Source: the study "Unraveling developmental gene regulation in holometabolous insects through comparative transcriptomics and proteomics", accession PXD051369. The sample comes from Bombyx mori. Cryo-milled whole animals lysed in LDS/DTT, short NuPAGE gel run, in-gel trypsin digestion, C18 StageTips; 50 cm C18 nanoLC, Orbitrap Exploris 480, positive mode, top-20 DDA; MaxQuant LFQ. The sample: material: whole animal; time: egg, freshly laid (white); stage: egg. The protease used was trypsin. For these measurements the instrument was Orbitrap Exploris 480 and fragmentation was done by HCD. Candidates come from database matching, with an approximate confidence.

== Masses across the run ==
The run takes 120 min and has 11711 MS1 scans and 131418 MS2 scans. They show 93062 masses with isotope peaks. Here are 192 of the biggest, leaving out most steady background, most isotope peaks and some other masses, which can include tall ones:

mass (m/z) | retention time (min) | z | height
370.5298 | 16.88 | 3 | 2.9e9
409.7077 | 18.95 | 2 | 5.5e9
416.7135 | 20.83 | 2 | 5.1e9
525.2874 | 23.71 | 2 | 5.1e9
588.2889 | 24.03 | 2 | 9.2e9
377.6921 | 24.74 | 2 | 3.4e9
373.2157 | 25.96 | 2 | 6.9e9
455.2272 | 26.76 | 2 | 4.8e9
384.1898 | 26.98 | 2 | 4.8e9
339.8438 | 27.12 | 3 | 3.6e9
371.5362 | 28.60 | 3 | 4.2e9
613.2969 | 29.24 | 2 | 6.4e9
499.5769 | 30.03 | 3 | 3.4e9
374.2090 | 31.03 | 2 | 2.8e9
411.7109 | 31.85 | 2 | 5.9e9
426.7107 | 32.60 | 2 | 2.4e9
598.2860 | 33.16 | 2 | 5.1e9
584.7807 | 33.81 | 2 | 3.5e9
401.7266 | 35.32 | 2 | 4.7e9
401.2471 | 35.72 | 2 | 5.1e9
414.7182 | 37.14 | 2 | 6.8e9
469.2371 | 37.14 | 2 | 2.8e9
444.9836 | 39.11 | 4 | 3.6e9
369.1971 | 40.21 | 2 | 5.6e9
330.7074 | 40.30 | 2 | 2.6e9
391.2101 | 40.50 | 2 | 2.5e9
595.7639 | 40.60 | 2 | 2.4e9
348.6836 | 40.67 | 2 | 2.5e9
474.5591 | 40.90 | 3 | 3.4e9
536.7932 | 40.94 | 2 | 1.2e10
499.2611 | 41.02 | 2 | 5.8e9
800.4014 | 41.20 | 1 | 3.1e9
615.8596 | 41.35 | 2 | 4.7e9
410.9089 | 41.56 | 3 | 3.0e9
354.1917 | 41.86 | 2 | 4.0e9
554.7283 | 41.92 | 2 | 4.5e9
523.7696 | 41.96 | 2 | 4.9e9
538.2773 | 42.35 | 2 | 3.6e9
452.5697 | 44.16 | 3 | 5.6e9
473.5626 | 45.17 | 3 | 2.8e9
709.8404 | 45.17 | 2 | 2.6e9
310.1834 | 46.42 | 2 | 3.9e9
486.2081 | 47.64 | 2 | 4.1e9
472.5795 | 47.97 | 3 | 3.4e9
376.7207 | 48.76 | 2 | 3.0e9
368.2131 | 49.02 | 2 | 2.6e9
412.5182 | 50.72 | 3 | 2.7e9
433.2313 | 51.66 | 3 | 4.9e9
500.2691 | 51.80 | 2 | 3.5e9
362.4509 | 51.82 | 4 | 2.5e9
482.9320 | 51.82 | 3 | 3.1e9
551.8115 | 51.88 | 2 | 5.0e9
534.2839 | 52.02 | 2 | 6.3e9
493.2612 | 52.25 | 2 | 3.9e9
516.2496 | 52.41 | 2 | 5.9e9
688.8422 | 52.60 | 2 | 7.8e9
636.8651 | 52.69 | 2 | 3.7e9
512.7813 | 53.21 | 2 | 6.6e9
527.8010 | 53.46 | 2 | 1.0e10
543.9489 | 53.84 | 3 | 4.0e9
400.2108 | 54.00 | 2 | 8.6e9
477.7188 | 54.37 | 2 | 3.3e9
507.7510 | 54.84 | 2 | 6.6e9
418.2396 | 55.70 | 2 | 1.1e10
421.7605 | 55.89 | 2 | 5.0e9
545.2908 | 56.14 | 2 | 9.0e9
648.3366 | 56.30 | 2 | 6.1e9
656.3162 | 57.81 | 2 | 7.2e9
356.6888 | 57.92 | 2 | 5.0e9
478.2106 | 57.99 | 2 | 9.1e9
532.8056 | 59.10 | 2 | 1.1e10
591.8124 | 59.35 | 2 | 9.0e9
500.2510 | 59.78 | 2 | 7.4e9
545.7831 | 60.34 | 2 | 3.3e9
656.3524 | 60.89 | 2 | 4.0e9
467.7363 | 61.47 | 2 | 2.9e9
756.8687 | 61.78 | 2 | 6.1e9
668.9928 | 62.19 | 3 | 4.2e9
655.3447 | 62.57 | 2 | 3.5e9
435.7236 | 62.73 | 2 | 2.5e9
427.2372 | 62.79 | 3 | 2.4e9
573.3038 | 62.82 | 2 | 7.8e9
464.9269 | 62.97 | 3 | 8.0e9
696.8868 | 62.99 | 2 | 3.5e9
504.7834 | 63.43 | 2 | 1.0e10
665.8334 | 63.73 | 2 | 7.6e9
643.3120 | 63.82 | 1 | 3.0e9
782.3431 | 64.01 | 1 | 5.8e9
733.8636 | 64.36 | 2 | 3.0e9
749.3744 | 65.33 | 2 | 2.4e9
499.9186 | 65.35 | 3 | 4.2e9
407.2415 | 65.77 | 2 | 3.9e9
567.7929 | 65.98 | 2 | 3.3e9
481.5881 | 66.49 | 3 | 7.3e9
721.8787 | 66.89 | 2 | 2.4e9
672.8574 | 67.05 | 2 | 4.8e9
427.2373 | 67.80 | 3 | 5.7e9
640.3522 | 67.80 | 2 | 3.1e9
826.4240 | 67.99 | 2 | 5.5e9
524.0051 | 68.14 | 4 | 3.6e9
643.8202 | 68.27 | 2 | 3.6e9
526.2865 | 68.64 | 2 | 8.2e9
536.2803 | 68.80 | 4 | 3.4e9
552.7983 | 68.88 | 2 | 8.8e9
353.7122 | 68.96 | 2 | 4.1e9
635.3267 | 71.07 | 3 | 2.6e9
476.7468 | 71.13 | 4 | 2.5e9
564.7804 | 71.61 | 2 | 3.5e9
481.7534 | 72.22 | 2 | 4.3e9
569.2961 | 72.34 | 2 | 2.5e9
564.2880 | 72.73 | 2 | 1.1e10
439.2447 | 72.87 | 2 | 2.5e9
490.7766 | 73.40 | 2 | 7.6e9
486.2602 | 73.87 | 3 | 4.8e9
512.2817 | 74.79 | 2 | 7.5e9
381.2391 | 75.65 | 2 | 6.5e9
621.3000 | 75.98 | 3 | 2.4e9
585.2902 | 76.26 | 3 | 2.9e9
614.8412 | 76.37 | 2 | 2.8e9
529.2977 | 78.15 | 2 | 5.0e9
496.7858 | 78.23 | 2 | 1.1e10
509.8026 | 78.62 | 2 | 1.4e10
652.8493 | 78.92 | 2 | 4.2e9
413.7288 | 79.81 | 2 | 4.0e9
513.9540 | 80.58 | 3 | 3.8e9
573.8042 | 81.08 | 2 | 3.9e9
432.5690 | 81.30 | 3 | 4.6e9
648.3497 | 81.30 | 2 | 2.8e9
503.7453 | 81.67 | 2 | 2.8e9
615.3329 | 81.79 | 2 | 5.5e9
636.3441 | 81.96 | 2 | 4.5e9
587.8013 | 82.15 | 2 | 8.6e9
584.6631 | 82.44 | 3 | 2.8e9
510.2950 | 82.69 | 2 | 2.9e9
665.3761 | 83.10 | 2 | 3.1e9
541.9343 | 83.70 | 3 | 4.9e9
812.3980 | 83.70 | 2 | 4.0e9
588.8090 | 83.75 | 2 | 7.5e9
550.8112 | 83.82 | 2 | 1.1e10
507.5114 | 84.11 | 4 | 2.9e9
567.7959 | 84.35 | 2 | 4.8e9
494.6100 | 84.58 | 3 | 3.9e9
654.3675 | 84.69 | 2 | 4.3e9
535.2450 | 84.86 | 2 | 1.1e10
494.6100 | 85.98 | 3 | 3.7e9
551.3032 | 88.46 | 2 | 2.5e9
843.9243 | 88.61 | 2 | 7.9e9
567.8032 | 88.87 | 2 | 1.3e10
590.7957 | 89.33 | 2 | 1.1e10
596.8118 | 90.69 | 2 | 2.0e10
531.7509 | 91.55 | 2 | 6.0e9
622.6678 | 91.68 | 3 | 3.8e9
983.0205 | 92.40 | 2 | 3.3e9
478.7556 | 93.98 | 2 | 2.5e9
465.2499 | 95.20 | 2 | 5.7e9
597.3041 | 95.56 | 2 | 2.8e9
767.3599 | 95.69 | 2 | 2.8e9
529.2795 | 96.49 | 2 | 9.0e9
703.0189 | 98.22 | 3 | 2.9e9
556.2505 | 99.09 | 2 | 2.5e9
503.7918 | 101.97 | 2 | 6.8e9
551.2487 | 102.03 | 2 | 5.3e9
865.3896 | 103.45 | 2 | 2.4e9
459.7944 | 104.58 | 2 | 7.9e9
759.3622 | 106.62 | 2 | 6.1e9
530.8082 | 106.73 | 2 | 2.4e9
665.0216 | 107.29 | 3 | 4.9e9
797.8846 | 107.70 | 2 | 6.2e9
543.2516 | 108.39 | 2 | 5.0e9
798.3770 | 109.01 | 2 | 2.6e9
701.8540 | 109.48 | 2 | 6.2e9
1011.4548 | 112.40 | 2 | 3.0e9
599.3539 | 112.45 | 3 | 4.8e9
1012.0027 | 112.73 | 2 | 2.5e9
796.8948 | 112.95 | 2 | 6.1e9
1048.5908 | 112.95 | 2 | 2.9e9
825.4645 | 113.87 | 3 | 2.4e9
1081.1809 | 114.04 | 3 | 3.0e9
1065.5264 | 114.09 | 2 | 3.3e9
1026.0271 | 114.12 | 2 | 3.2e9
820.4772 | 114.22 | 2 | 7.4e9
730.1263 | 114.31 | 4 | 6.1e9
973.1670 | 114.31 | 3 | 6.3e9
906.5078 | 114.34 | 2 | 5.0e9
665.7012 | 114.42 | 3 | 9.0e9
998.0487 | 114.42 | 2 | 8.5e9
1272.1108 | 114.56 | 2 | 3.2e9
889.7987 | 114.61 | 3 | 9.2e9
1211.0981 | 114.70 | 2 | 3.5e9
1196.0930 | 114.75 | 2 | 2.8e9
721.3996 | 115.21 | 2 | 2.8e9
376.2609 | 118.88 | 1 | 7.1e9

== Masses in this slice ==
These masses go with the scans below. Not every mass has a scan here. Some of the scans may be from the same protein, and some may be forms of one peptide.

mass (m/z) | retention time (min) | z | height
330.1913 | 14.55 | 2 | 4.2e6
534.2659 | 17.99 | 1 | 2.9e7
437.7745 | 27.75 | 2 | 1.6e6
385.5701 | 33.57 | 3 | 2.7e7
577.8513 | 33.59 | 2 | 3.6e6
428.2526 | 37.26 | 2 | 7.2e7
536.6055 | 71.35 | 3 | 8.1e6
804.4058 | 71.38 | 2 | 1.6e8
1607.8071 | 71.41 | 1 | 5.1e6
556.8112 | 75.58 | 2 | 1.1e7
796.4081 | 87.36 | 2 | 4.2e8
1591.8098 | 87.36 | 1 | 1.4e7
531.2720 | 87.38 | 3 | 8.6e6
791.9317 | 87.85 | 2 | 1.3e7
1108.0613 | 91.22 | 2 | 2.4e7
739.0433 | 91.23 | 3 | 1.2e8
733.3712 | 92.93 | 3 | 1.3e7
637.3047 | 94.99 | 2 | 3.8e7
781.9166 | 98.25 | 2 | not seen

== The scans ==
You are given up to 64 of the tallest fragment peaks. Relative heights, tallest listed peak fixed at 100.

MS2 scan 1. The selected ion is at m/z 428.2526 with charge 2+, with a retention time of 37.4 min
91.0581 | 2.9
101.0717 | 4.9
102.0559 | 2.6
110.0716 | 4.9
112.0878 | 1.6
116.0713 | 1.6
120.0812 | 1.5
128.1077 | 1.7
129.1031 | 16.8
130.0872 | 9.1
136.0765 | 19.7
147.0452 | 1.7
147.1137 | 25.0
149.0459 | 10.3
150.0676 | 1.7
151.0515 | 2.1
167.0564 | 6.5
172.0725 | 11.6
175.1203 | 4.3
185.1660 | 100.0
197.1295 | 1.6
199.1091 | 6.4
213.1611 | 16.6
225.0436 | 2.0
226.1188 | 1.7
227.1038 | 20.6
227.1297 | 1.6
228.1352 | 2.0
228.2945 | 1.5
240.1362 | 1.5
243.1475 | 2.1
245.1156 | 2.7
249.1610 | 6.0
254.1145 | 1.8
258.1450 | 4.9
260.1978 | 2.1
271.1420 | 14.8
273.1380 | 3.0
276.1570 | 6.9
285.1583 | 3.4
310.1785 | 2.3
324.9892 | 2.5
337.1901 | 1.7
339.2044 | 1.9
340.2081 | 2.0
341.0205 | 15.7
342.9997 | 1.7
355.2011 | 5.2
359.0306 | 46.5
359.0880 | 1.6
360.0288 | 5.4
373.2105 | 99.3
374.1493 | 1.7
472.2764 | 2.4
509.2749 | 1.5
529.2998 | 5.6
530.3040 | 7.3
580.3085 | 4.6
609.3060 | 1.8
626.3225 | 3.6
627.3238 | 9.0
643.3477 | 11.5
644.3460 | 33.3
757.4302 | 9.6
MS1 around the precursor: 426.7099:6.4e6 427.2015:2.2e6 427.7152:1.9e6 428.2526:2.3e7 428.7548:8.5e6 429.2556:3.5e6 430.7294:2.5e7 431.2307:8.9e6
Peak identities:
y1	147.11
y2	276.16
y3	373.21
y4	472.28
y5	529.30
y6	643.35
b2	213.16
y1-H2O	129.10
y1-NH3	130.09
y2-H2O	258.15
y3-H2O	355.20
y6-NH3	626.32
b3-NH3	310.18
a2	185.17
int. NG	172.07
int. VP	197.13
int. PE-CO	199.11
int. PE	227.10
int. IN	228.14
int. NGV	271.14
int. ING	285.16
immonium E	102.06
Candidates:
- VINGVPEK	high

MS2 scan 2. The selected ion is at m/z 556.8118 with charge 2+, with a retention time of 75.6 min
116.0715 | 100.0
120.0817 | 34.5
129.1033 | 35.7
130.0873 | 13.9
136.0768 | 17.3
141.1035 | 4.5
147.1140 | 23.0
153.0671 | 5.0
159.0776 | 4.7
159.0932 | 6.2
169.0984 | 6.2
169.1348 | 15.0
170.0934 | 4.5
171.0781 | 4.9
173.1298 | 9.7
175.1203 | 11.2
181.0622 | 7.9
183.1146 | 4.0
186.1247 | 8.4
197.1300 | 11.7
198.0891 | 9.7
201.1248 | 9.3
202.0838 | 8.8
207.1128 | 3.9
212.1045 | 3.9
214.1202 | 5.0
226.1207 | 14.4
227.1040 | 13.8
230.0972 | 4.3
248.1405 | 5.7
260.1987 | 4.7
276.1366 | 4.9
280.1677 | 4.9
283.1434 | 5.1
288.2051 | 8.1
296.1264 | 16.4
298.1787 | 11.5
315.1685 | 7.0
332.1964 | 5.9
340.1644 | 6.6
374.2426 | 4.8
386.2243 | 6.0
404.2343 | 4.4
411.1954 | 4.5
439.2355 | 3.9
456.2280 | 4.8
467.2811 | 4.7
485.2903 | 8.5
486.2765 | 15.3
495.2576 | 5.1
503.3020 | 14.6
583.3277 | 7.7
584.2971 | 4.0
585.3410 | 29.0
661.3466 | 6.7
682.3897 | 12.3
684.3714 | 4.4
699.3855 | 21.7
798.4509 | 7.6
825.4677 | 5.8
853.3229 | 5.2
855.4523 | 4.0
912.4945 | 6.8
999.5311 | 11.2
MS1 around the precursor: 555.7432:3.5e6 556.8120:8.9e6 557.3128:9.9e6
Peak identities:
y1	147.11
y4	374.24
y6	585.34
y7	699.39
y8	798.45
y9	912.49
y10	999.53
b2	201.12
b3	315.17
y1-H2O	129.10
y1-NH3	130.09
b2-H2O	183.11
a2	173.13
int. PNA	283.14
int. PNAG	340.16
int. PNAGV	439.24
Candidates:
- ISNVNPNAGVK	high

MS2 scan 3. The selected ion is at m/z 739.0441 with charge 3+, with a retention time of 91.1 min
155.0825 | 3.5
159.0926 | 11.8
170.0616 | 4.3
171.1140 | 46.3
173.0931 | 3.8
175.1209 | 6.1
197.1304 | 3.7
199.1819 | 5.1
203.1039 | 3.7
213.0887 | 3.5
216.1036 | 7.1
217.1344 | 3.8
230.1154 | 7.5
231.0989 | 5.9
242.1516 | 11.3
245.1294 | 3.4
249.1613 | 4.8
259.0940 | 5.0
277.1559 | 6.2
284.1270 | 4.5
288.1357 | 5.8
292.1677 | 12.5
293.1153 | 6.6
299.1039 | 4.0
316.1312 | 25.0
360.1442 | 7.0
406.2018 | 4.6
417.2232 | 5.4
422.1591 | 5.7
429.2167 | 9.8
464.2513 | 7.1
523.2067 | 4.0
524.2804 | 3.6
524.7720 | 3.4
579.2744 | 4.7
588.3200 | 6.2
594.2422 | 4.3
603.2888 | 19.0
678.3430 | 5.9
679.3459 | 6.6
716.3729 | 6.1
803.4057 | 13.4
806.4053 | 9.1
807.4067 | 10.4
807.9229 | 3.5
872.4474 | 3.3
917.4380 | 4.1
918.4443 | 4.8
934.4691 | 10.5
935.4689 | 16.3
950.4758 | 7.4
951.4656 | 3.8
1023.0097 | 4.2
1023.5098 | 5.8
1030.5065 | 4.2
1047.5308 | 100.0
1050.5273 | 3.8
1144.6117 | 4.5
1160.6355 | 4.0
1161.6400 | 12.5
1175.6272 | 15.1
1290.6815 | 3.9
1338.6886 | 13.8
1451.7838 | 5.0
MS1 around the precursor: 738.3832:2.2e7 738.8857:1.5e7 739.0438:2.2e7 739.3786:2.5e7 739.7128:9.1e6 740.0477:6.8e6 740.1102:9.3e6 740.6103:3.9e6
Peak identities:
y1	175.12
y4	417.22
y6	603.29
y7	716.37
y8	803.41
y9	950.48
y10	1047.53
y11	1175.63
y11^2+	588.32
y12	1338.69
y13	1451.78
y14^2+	807.92
y15^2+	872.45
y18^2+	1023.01
b2	171.11
b3	242.15
y10-NH3	1030.51
int. AT-H2O	155.08
int. AT	173.09
int. TE-CO	203.10
int. TE-H2O	213.09
int. PF-CO	217.13
int. TE	231.10
int. PF	245.13
int. YL-CO	249.16
int. EE	259.09
int. YL	277.16
int. YK	292.17
int. EY	293.12
int. TEE	360.14
int. EYL	406.20
int. EEY	422.16
int. TEEY	523.21
y18^2+ iso1	1023.51
Candidates:
- VAATEEYLYKPFSIGENGAR	high
Likely co-fragmented peptide: WELLQQVDTSTR/2 at m/z 738.38, with b2 316.13, b3 429.22, y4 464.25, y5 579.27, y6 678.34, y7 806.41, y8 934.47, y10 1160.64

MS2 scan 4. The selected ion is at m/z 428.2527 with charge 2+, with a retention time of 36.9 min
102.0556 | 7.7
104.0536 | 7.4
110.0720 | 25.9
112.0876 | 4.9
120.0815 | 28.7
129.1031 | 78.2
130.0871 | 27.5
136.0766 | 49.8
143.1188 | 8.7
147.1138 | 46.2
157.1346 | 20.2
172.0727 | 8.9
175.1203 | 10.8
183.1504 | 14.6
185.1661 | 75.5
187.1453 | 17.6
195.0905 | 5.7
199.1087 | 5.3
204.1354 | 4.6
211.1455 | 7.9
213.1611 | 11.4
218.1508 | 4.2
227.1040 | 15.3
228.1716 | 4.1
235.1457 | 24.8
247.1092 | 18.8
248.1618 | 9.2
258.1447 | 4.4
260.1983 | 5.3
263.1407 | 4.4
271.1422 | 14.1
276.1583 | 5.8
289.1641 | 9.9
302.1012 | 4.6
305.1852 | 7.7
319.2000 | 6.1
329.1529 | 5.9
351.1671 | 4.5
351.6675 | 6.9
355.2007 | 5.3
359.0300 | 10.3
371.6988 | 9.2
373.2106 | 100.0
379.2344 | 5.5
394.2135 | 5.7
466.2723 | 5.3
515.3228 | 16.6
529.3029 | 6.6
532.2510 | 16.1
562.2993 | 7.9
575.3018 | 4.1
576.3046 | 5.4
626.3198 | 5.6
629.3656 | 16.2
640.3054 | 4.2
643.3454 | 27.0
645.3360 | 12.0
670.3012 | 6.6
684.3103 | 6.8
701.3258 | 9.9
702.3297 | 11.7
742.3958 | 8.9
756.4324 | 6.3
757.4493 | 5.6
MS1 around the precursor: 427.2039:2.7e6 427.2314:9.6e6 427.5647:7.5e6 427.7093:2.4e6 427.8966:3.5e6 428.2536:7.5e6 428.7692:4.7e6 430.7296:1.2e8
Same precursor as scan 1 and at about the same time. Recurring here: that scan's b2, y1, y2, y3, y5 and y6.
Peak identities:
y1	147.11
y2	276.16
y3	373.21
y5	529.30
y6	643.35
y7	756.43
b2	213.16
y1-H2O	129.10
y1-NH3	130.09
y2-H2O	258.14
y3-H2O	355.20
y6-NH3	626.32
b5-NH3	466.27
a2	185.17
int. NGV	271.14
immonium E	102.06
Candidates:
- VINGVPEK	high

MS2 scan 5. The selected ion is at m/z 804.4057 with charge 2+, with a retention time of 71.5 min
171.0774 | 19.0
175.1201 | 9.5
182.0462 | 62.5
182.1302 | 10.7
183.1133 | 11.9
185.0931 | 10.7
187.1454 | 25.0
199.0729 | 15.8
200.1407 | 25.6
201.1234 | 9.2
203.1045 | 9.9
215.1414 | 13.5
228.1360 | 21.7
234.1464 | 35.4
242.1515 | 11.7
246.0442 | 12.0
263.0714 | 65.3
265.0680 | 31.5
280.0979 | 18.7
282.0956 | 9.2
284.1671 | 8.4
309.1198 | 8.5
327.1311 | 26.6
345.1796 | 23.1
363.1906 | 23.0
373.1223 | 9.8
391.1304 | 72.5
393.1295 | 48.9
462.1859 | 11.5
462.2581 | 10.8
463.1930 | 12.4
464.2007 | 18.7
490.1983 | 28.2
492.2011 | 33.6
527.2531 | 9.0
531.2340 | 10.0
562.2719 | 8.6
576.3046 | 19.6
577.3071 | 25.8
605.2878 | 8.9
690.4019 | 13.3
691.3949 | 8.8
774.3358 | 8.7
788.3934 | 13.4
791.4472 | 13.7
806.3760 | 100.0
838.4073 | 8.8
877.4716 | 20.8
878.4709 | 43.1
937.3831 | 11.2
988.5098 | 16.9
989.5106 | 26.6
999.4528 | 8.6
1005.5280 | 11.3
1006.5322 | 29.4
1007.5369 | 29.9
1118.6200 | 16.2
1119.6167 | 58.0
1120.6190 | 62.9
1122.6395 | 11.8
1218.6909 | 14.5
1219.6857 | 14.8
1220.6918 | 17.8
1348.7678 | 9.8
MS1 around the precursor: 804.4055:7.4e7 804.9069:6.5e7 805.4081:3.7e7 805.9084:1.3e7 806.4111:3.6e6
Peak identities:
y2	234.15
y3	363.19
y4	462.26
y5	576.30
y8	877.47
y9	1005.53
y10	1118.62
b2	263.07
b3	391.13
b4	490.20
y3-H2O	345.18
y9-NH3	988.51
b2-CH4SO	199.07
b3-CH4SO	327.13
b3-H2O	373.12
Candidates:
- DM[Oxidation]QVLQSTLNVESK	high

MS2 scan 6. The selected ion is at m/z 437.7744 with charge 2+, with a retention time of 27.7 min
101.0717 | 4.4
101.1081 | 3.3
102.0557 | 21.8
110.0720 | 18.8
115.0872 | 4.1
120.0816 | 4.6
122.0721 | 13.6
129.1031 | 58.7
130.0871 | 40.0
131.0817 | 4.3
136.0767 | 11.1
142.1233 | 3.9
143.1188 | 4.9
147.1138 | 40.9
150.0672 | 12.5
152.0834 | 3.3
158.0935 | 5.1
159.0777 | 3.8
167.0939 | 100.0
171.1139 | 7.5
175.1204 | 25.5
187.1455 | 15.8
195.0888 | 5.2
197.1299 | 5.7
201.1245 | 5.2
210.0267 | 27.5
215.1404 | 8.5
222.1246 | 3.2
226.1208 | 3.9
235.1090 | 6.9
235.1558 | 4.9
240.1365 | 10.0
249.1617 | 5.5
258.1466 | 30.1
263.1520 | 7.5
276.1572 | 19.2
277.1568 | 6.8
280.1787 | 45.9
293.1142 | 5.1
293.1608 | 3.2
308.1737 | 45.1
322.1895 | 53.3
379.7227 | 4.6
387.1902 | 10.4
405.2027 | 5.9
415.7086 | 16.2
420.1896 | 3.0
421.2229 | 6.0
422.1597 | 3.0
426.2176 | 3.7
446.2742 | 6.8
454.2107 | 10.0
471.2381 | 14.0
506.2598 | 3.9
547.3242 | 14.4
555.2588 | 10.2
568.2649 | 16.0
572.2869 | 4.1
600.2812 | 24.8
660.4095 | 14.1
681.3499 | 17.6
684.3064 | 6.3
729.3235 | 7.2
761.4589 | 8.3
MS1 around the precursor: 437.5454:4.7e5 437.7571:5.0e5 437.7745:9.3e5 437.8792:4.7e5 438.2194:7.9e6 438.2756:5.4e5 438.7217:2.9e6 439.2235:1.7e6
Peak identities:
y1	147.11
y4	446.27
y5	547.32
y6	660.41
y7	761.46
b2	215.14
y1-H2O	129.10
y1-NH3	130.09
b2-H2O	197.13
a2	187.15
immonium K	101.11
Candidates:
- LTLTGK[Carbamidomethyl]GK	medium

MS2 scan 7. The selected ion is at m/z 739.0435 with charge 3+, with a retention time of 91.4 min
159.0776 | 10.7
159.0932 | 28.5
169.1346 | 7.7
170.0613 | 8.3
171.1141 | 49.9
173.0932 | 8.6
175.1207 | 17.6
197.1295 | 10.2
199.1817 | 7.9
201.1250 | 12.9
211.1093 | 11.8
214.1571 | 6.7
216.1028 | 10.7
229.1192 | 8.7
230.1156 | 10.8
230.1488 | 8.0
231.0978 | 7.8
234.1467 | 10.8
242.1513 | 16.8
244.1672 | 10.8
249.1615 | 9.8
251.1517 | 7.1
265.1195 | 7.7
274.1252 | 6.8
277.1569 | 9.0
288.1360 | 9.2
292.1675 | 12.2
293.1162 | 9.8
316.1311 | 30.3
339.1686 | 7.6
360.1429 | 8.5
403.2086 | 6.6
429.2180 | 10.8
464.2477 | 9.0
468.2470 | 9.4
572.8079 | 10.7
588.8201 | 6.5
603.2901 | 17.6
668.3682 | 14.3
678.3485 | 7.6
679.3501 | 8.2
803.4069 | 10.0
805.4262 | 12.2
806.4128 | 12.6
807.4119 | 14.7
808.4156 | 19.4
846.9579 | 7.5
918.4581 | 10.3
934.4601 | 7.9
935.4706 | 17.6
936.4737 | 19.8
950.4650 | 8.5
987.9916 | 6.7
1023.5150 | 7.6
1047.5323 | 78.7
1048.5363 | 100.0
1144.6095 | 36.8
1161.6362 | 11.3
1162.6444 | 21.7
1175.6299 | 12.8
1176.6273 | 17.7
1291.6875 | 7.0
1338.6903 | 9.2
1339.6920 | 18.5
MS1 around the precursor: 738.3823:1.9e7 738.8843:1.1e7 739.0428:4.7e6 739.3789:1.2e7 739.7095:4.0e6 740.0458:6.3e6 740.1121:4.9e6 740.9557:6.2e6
Same precursor as scan 3 and at about the same time. Recurring here: scan 3's b3, y1, y6, y8, y9, y10, y11 and y12.
Peak identities:
y1	175.12
y6	603.29
y8	803.41
y9	950.47
y10	1047.53
y11	1175.63
y12	1338.69
b2	171.11
b3	242.15
y5-NH3^2+	265.12
a3	214.16
int. TEE	360.14
y10 iso1	1048.54
y11 iso1	1176.63
Candidates:
- VAATEEYLYKPFSIGENGAR	fairly high
Likely co-fragmented peptide: WELLQQVDTSTR/2 at m/z 738.38, with b2 316.13, b3 429.22, y4 464.25, y6 678.35, y8 934.46

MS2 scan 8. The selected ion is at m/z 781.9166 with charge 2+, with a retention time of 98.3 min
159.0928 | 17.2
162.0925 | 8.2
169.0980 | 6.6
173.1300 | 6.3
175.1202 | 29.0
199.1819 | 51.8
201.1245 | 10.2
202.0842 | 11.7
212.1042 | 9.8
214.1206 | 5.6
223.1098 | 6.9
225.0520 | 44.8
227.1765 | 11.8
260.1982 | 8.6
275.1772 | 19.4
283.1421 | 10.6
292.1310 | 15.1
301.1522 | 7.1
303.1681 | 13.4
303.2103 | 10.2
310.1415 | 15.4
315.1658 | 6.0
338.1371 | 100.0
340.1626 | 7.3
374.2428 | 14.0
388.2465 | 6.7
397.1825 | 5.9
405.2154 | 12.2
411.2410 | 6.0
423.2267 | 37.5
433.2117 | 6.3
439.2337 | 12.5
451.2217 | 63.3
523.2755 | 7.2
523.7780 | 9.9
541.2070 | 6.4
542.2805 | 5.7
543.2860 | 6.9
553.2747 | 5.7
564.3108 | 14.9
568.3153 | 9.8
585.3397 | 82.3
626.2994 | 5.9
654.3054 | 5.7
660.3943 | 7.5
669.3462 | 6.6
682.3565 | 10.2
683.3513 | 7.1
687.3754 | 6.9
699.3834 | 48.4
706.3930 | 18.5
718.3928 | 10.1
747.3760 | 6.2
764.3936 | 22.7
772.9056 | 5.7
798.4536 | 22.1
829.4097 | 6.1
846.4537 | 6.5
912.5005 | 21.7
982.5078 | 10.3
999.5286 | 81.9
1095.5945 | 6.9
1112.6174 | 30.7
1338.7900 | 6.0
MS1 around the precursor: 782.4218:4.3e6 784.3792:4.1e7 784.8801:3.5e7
Compared with scan 2, the neutral mass is about 450.21 Da heavier. Recurring here: scan 2's y4, y6, y7, y8, y9 and y10.
Peak identities:
y3	303.21
y4	374.24
y6	585.34
y7	699.38
y8	798.45
y9	912.50
y10	999.53
y11	1112.62
y13	1338.79
b2	225.05
b3	338.14
b4	451.22
b5	564.31
y6-NH3	568.32
y7-NH3	682.36
y10-NH3	982.51
y11-NH3	1095.59
b4-H2O	433.21
b7-H2O	747.38
b8-H2O	846.45
a3	310.14
a4	423.23
p-H2O^2+	772.91
int. IS-CO	173.13
int. II-CO	199.18
int. IS	201.12
int. SN	202.08
int. NP	212.10
int. NV	214.12
int. II	227.18
int. PNA	283.14
int. SNV	301.15
int. PNAG	340.16
int. PNAGV	439.23
Candidates:
- SDIIISNVNPNAGVK + a sodium ion in place of a proton (+21.982 Da) (site open)	fairly high

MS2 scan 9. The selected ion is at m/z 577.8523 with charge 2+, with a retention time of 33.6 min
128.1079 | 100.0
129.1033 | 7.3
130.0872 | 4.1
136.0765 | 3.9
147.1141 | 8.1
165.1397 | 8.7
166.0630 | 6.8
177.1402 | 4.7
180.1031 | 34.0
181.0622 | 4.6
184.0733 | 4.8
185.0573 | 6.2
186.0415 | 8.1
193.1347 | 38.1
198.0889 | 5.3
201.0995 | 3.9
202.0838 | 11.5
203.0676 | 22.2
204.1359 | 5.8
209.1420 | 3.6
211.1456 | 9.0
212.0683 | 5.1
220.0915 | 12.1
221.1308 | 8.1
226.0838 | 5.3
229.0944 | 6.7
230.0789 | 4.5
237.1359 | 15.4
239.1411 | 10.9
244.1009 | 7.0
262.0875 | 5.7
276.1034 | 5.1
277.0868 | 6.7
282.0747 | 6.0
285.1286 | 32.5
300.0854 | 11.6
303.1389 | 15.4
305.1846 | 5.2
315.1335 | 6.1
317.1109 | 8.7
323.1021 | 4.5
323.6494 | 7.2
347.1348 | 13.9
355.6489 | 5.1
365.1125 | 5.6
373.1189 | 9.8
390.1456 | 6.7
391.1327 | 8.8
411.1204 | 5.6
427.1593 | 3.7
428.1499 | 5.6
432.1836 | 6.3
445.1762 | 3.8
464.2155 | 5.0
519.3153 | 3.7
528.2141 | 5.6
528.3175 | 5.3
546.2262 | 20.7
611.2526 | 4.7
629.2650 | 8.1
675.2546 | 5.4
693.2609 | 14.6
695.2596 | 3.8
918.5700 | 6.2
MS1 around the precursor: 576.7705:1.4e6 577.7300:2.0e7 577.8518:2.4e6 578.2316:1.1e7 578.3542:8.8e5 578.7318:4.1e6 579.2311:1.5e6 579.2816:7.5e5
Peak identities:
y1	147.11
y2	204.14
y3	305.18
y5	519.32
y8	918.57
y9^2+	528.32
b2	237.14
y1-H2O	129.10
y1-NH3	130.09
a2	209.14
Candidates:
- VHTK[Carbamidomethyl]LTLTGK	very low

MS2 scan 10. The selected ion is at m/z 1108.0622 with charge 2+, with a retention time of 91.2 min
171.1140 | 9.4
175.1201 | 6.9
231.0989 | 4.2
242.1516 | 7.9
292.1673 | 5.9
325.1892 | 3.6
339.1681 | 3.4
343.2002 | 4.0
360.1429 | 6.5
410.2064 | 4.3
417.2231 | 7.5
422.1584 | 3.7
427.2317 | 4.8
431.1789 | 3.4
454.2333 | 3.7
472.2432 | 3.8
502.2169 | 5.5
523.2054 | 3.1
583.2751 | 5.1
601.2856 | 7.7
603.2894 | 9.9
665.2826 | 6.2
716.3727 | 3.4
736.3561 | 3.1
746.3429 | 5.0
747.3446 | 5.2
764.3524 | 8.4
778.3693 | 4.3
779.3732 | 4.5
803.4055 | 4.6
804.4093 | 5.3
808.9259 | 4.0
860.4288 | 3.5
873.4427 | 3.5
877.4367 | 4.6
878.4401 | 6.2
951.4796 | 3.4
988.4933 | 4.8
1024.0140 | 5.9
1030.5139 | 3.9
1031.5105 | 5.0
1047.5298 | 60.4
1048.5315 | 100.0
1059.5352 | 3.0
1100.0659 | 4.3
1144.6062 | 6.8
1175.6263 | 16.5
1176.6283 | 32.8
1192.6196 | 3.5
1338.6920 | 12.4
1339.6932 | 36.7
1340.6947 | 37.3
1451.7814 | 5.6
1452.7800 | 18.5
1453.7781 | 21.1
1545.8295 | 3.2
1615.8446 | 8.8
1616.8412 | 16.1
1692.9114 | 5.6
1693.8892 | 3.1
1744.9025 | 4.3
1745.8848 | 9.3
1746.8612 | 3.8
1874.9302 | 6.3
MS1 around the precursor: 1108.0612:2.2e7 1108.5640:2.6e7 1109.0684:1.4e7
Same neutral mass as scan 3, in a different charge state and at about the same time. The peaks in common include scan 3's y4, y6, y7, y8, y10, y11, y12 and y13.
Peak identities:
y1	175.12
y4	417.22
y6	603.29
y7	716.37
y8	803.41
y10	1047.53
y11	1175.63
y12	1338.69
y13	1451.78
b2	171.11
b3	242.15
b4	343.20
b5	472.24
b6	601.29
b7	764.35
b8	877.44
b4-H2O	325.19
b5-H2O	454.23
b6-H2O	583.28
b7-H2O	746.34
a7	736.36
int. TEE	360.14
int. EEY	422.16
int. ATEE	431.18
int. TEEY	523.21
Candidates:
- VAATEEYLYKPFSIGENGAR	high

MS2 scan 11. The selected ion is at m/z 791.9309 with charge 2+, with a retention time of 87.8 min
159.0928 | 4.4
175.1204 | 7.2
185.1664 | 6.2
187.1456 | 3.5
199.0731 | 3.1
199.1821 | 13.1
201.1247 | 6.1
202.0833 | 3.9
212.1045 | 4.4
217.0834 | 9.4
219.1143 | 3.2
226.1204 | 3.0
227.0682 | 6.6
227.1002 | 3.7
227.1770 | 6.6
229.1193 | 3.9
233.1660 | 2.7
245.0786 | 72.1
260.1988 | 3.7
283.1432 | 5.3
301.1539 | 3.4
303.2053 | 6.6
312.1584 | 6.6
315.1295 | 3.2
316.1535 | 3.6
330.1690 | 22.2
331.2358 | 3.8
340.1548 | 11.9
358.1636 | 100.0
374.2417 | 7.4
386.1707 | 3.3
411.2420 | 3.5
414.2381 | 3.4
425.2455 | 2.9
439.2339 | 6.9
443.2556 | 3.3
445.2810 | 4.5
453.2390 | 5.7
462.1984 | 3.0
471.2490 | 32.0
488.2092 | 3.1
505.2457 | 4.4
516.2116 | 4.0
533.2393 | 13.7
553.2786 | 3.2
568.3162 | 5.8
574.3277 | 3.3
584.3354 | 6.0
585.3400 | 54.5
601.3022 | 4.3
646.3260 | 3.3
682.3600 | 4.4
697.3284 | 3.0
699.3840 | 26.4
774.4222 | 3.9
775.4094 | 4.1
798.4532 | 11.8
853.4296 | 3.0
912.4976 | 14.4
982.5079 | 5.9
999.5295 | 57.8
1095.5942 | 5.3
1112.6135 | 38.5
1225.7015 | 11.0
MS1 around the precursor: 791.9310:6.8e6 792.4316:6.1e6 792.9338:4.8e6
Relative to scan 8, this peptide measures about 20.03 Da heavier. The peaks in common include scan 8's y3, y4, y6, y7, y8, y9, y10 and y11. Moved by the same mass: scan 8's b2 to 245.08, b3 to 358.16, b4 to 471.25, b5 to 584.34.
Peak identities:
y3	303.21
y4	374.24
y6	585.34
y7	699.38
y8	798.45
y9	912.50
y10	999.53
y11	1112.61
y12	1225.70
b2	245.08
b3	358.16
b4	471.25
b5	584.34
y6-NH3	568.32
y7-NH3	682.36
y10-NH3	982.51
y11-NH3	1095.59
b2-H2O	227.07
b3-H2O	340.15
b4-H2O	453.24
a2	217.08
a3	330.17
a4	443.26
int. II-CO	199.18
int. IS	201.12
int. SN	202.08
int. NP	212.10
int. II	227.18
int. DI	229.12
int. PNA	283.14
int. SNV	301.15
int. ISNV	414.24
int. PNAGV	439.23
Candidates:
- [Acetyl]-SDIIISNVNPNAGVK	fairly high

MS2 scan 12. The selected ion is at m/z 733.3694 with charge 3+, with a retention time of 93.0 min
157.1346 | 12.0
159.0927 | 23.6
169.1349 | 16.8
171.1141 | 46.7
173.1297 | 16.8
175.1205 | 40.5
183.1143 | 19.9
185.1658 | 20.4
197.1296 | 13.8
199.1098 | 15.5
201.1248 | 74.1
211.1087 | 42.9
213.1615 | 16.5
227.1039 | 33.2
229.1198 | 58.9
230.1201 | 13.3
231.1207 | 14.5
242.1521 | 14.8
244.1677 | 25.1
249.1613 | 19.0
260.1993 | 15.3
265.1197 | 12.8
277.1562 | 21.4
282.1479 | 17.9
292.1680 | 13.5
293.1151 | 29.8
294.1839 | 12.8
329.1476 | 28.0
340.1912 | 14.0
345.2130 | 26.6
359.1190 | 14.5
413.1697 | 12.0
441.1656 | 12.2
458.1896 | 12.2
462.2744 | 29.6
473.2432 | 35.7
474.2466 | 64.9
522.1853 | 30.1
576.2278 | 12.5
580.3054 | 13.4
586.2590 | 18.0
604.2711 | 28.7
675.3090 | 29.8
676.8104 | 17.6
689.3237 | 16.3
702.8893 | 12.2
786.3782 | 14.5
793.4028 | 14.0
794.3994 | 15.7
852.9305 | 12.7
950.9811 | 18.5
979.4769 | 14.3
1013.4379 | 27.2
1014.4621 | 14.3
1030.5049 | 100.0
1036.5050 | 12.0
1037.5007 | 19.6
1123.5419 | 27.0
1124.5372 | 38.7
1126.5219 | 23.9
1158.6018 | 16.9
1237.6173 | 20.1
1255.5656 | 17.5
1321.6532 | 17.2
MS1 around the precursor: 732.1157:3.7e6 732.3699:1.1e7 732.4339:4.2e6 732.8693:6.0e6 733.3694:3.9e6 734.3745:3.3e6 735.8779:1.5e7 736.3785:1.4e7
Peak identities:
y1	175.12
y5^2+	265.12
y6	586.26
y8	786.38
y10	1030.50
y11	1158.60
y12	1321.65
b2	171.11
b3	242.15
Candidates:
- VAATEEYLYKPFSIGEN[Ammonia-loss]GAR	very low

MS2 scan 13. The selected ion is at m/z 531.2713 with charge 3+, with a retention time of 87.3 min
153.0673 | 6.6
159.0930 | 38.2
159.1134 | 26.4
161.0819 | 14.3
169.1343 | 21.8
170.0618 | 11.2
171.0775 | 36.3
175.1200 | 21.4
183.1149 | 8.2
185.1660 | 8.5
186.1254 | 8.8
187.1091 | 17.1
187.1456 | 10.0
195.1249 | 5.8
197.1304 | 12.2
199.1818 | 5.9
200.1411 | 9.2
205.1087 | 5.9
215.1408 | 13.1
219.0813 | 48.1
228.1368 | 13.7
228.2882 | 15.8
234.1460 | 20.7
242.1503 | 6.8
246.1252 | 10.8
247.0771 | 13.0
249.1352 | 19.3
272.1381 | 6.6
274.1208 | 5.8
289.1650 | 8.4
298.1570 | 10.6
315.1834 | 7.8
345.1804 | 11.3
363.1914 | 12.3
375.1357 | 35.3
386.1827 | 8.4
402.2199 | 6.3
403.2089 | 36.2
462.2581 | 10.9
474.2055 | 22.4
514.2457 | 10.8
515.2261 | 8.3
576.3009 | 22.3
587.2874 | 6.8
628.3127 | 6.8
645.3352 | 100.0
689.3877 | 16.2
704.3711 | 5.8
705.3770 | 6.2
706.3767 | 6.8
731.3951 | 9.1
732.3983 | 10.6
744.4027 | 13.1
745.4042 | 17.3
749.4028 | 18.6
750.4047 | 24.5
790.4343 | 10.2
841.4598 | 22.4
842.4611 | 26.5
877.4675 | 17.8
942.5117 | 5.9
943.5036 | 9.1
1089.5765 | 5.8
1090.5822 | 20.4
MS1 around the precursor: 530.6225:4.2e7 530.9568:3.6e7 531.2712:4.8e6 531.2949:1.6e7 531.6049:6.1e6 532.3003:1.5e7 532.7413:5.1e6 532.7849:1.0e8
Compared with scan 5, this peptide measures about 16.00 Da lighter. Recurring here: that scan's y2, y3, y4, y5 and y8. Moved by the same mass: scan 5's b3 to 375.14, b4 to 474.21.
Peak identities:
y2	234.15
y3	363.19
y4	462.26
y5	576.30
y6	689.39
y7	790.43
y8	877.47
b2	247.08
b3	375.14
b4	474.21
b5	587.29
y3-H2O	345.18
a2	219.08
Candidates:
- DMQVLQSTLNVESK	fairly high
Likely co-fragmented peptide: VSWKFTPVLENNR/3 at m/z 530.62, with y1 175.12, b2 187.11, y2 289.17, y3 403.21, y5 645.34, y6 744.40, b6 749.40, y7 841.46, y8 942.51, y9 1089.58

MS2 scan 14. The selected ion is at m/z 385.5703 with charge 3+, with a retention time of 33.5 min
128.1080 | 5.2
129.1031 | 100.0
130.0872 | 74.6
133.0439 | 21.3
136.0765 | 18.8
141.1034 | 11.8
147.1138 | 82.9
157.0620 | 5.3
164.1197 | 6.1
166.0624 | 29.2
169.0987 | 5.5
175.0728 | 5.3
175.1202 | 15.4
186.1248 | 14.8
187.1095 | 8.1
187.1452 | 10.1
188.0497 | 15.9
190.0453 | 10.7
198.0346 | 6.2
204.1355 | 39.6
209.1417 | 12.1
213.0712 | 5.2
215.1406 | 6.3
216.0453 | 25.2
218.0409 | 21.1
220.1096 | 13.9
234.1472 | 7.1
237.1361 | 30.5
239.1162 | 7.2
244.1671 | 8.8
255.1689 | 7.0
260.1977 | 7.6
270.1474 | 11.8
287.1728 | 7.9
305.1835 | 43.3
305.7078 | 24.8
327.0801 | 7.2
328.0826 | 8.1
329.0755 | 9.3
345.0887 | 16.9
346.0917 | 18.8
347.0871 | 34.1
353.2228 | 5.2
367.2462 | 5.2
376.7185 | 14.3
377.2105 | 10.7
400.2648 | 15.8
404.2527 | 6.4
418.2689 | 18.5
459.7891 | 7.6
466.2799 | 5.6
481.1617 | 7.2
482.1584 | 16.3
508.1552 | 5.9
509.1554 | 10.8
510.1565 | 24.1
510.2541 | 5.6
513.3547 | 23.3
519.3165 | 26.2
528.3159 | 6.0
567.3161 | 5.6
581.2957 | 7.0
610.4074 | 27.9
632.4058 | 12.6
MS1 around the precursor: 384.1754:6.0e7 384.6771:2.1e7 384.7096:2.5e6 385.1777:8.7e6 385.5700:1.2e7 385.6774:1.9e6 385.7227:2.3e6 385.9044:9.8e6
Peak identities:
y1	147.11
y2	204.14
y3	305.18
y4	418.27
y5	519.32
y6	632.41
y8^2+	459.79
y9^2+	528.32
b2	237.14
y1-H2O	129.10
y1-NH3	130.09
y2-H2O	186.12
y2-NH3	187.11
y3-H2O	287.17
a2	209.14
Candidates:
- VHTK[Carbamidomethyl]LTLTGK	medium

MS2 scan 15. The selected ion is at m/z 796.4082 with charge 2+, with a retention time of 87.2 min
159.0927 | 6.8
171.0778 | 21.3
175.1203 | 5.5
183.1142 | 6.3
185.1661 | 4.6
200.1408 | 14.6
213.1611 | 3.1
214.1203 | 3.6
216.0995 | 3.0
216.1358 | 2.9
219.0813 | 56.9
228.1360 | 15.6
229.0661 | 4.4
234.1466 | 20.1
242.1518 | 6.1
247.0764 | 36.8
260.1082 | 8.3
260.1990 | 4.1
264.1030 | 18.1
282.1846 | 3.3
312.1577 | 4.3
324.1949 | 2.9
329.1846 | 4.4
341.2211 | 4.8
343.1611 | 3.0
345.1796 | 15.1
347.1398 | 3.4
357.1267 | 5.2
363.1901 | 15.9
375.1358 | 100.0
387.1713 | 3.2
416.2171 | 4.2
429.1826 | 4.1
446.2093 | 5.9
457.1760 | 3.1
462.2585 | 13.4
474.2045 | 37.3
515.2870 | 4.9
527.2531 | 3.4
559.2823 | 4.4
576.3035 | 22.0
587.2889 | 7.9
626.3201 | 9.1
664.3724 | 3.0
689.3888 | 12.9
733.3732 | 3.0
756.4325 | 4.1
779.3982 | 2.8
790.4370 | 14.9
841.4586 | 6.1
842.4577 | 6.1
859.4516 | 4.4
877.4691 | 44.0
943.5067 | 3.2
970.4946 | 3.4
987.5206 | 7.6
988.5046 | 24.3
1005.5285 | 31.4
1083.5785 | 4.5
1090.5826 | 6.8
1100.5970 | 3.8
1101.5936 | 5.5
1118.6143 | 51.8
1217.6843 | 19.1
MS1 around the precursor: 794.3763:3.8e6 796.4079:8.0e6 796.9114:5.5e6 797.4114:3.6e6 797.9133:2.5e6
Same neutral mass as scan 13, in a different charge state and at about the same time. Recurring here: scan 13's b5, y2, y3, y4, y5, y6, y7 and y8.
Peak identities:
y2	234.15
y3	363.19
y4	462.26
y5	576.30
y6	689.39
y7	790.44
y8	877.47
y9	1005.53
y10	1118.61
y11	1217.68
b2	247.08
b3	375.14
b4	474.20
b5	587.29
y2-H2O	216.14
y3-H2O	345.18
y8-H2O	859.45
y9-H2O	987.52
y9-NH3	988.50
y10-H2O	1100.60
y10-NH3	1101.59
y12-H2O^2+	664.37
b2-H2O	229.07
b3-H2O	357.13
b4-NH3	457.18
a2	219.08
a3	347.14
a4	446.21
int. VL-CO	185.17
int. QV-CO	200.14
int. VL	213.16
int. NV	214.12
int. QS	216.10
int. QV	228.14
int. LQ	242.15
int. MQ	260.11
int. LQS	329.18
int. QVL	341.22
int. NVE	343.16
int. STLN	416.22
Candidates:
- DMQVLQSTLNVESK	high

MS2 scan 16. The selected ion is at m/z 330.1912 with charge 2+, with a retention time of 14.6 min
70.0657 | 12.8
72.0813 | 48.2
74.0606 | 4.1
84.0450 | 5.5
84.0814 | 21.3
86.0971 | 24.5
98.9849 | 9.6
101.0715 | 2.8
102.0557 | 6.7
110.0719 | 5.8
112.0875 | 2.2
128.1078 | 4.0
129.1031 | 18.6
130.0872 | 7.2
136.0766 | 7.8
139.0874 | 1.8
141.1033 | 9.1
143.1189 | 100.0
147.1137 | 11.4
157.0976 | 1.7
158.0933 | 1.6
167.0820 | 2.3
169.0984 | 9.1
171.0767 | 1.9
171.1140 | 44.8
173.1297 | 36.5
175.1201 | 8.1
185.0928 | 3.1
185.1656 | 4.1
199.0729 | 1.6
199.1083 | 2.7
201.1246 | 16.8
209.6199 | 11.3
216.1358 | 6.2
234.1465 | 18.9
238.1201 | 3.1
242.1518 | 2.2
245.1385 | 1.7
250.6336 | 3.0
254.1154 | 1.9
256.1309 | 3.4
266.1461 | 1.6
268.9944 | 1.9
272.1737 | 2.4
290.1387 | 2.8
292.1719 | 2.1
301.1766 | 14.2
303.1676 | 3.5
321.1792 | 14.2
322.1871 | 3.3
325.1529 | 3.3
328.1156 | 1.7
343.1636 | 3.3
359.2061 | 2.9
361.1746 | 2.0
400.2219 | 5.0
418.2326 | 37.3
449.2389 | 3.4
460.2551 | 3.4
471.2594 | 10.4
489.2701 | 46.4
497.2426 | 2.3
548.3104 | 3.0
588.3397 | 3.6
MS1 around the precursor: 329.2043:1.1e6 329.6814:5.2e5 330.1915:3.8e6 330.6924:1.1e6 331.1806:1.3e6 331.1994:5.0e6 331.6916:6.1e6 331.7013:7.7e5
Peak identities:
y1	147.11
y2	234.15
y3	321.18
y4	418.23
y4^2+	209.62
y5	489.27
y5^2+	245.14
y6	588.34
b2	171.11
b3	242.15
y1-H2O	129.10
y1-NH3	130.09
y2-H2O	216.14
y3-H2O	303.17
y4-H2O	400.22
y5-H2O	471.26
a2	143.12
int. AP-CO	141.10
int. PS-CO	157.10
int. PS-H2O	167.08
int. AP	169.10
int. PS	185.09
int. APS-H2O	238.12
int. APS	256.13
int. APSS	343.16
immonium P	70.07
immonium V	72.08
immonium K-NH3	84.08
Candidates:
- AVAPSSK	fairly high

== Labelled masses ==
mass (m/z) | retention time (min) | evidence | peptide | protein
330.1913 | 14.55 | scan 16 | AVAPSSK | Apolipophorins (A0A8R2AKU9)
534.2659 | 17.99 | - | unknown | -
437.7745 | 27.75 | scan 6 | LTLTGK[Carbamidomethyl]GK (uncertain) | Apolipophorins (A0A8R2AKU9), if the peptide is right
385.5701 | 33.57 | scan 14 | VHTK[Carbamidomethyl]LTLTGK (uncertain) | Apolipophorins (A0A8R2AKU9), if the peptide is right
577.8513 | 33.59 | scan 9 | VHTK[Carbamidomethyl]LTLTGK (only a guess) | Apolipophorins (A0A8R2AKU9), if the peptide is right
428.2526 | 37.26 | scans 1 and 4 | VINGVPEK | Apolipophorins (A0A8R2AKU9)
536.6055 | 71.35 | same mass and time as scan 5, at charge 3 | DM[Oxidation]QVLQSTLNVESK | Apolipophorins (A0A8R2AKU9)
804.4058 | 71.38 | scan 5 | DM[Oxidation]QVLQSTLNVESK | Apolipophorins (A0A8R2AKU9)
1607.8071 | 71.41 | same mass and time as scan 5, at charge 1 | DM[Oxidation]QVLQSTLNVESK | Apolipophorins (A0A8R2AKU9)
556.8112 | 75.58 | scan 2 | ISNVNPNAGVK | Apolipophorins (A0A8R2AKU9)
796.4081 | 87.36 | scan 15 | DMQVLQSTLNVESK | Apolipophorins (A0A8R2AKU9)
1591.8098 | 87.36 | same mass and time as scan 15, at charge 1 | DMQVLQSTLNVESK | Apolipophorins (A0A8R2AKU9)
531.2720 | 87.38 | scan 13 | DMQVLQSTLNVESK | Apolipophorins (A0A8R2AKU9)
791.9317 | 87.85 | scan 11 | [Acetyl]-SDIIISNVNPNAGVK | Apolipophorins (A0A8R2AKU9)
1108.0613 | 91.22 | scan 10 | VAATEEYLYKPFSIGENGAR | Apolipophorins (A0A8R2AKU9)
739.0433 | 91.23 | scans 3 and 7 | VAATEEYLYKPFSIGENGAR | Apolipophorins (A0A8R2AKU9)
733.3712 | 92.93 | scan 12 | VAATEEYLYKPFSIGEN[Ammonia-loss]GAR (only a guess) | Apolipophorins (A0A8R2AKU9), if the peptide is right
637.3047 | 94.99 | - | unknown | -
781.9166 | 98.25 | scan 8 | SDIIISNVNPNAGVK + a sodium ion in place of a proton (+21.982 Da) (site open) | Apolipophorins (A0A8R2AKU9)

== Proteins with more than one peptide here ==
- Scans 1, 2, 3, 4, 5, 7, 8, 10, 11, 13, 15 and 16: 6 peptides of Apolipophorins (A0A8R2AKU9). These scans cover residues 192-248 and 263-269 of its 3314 residues. Scans 6, 9, 12 and 14 may belong here too.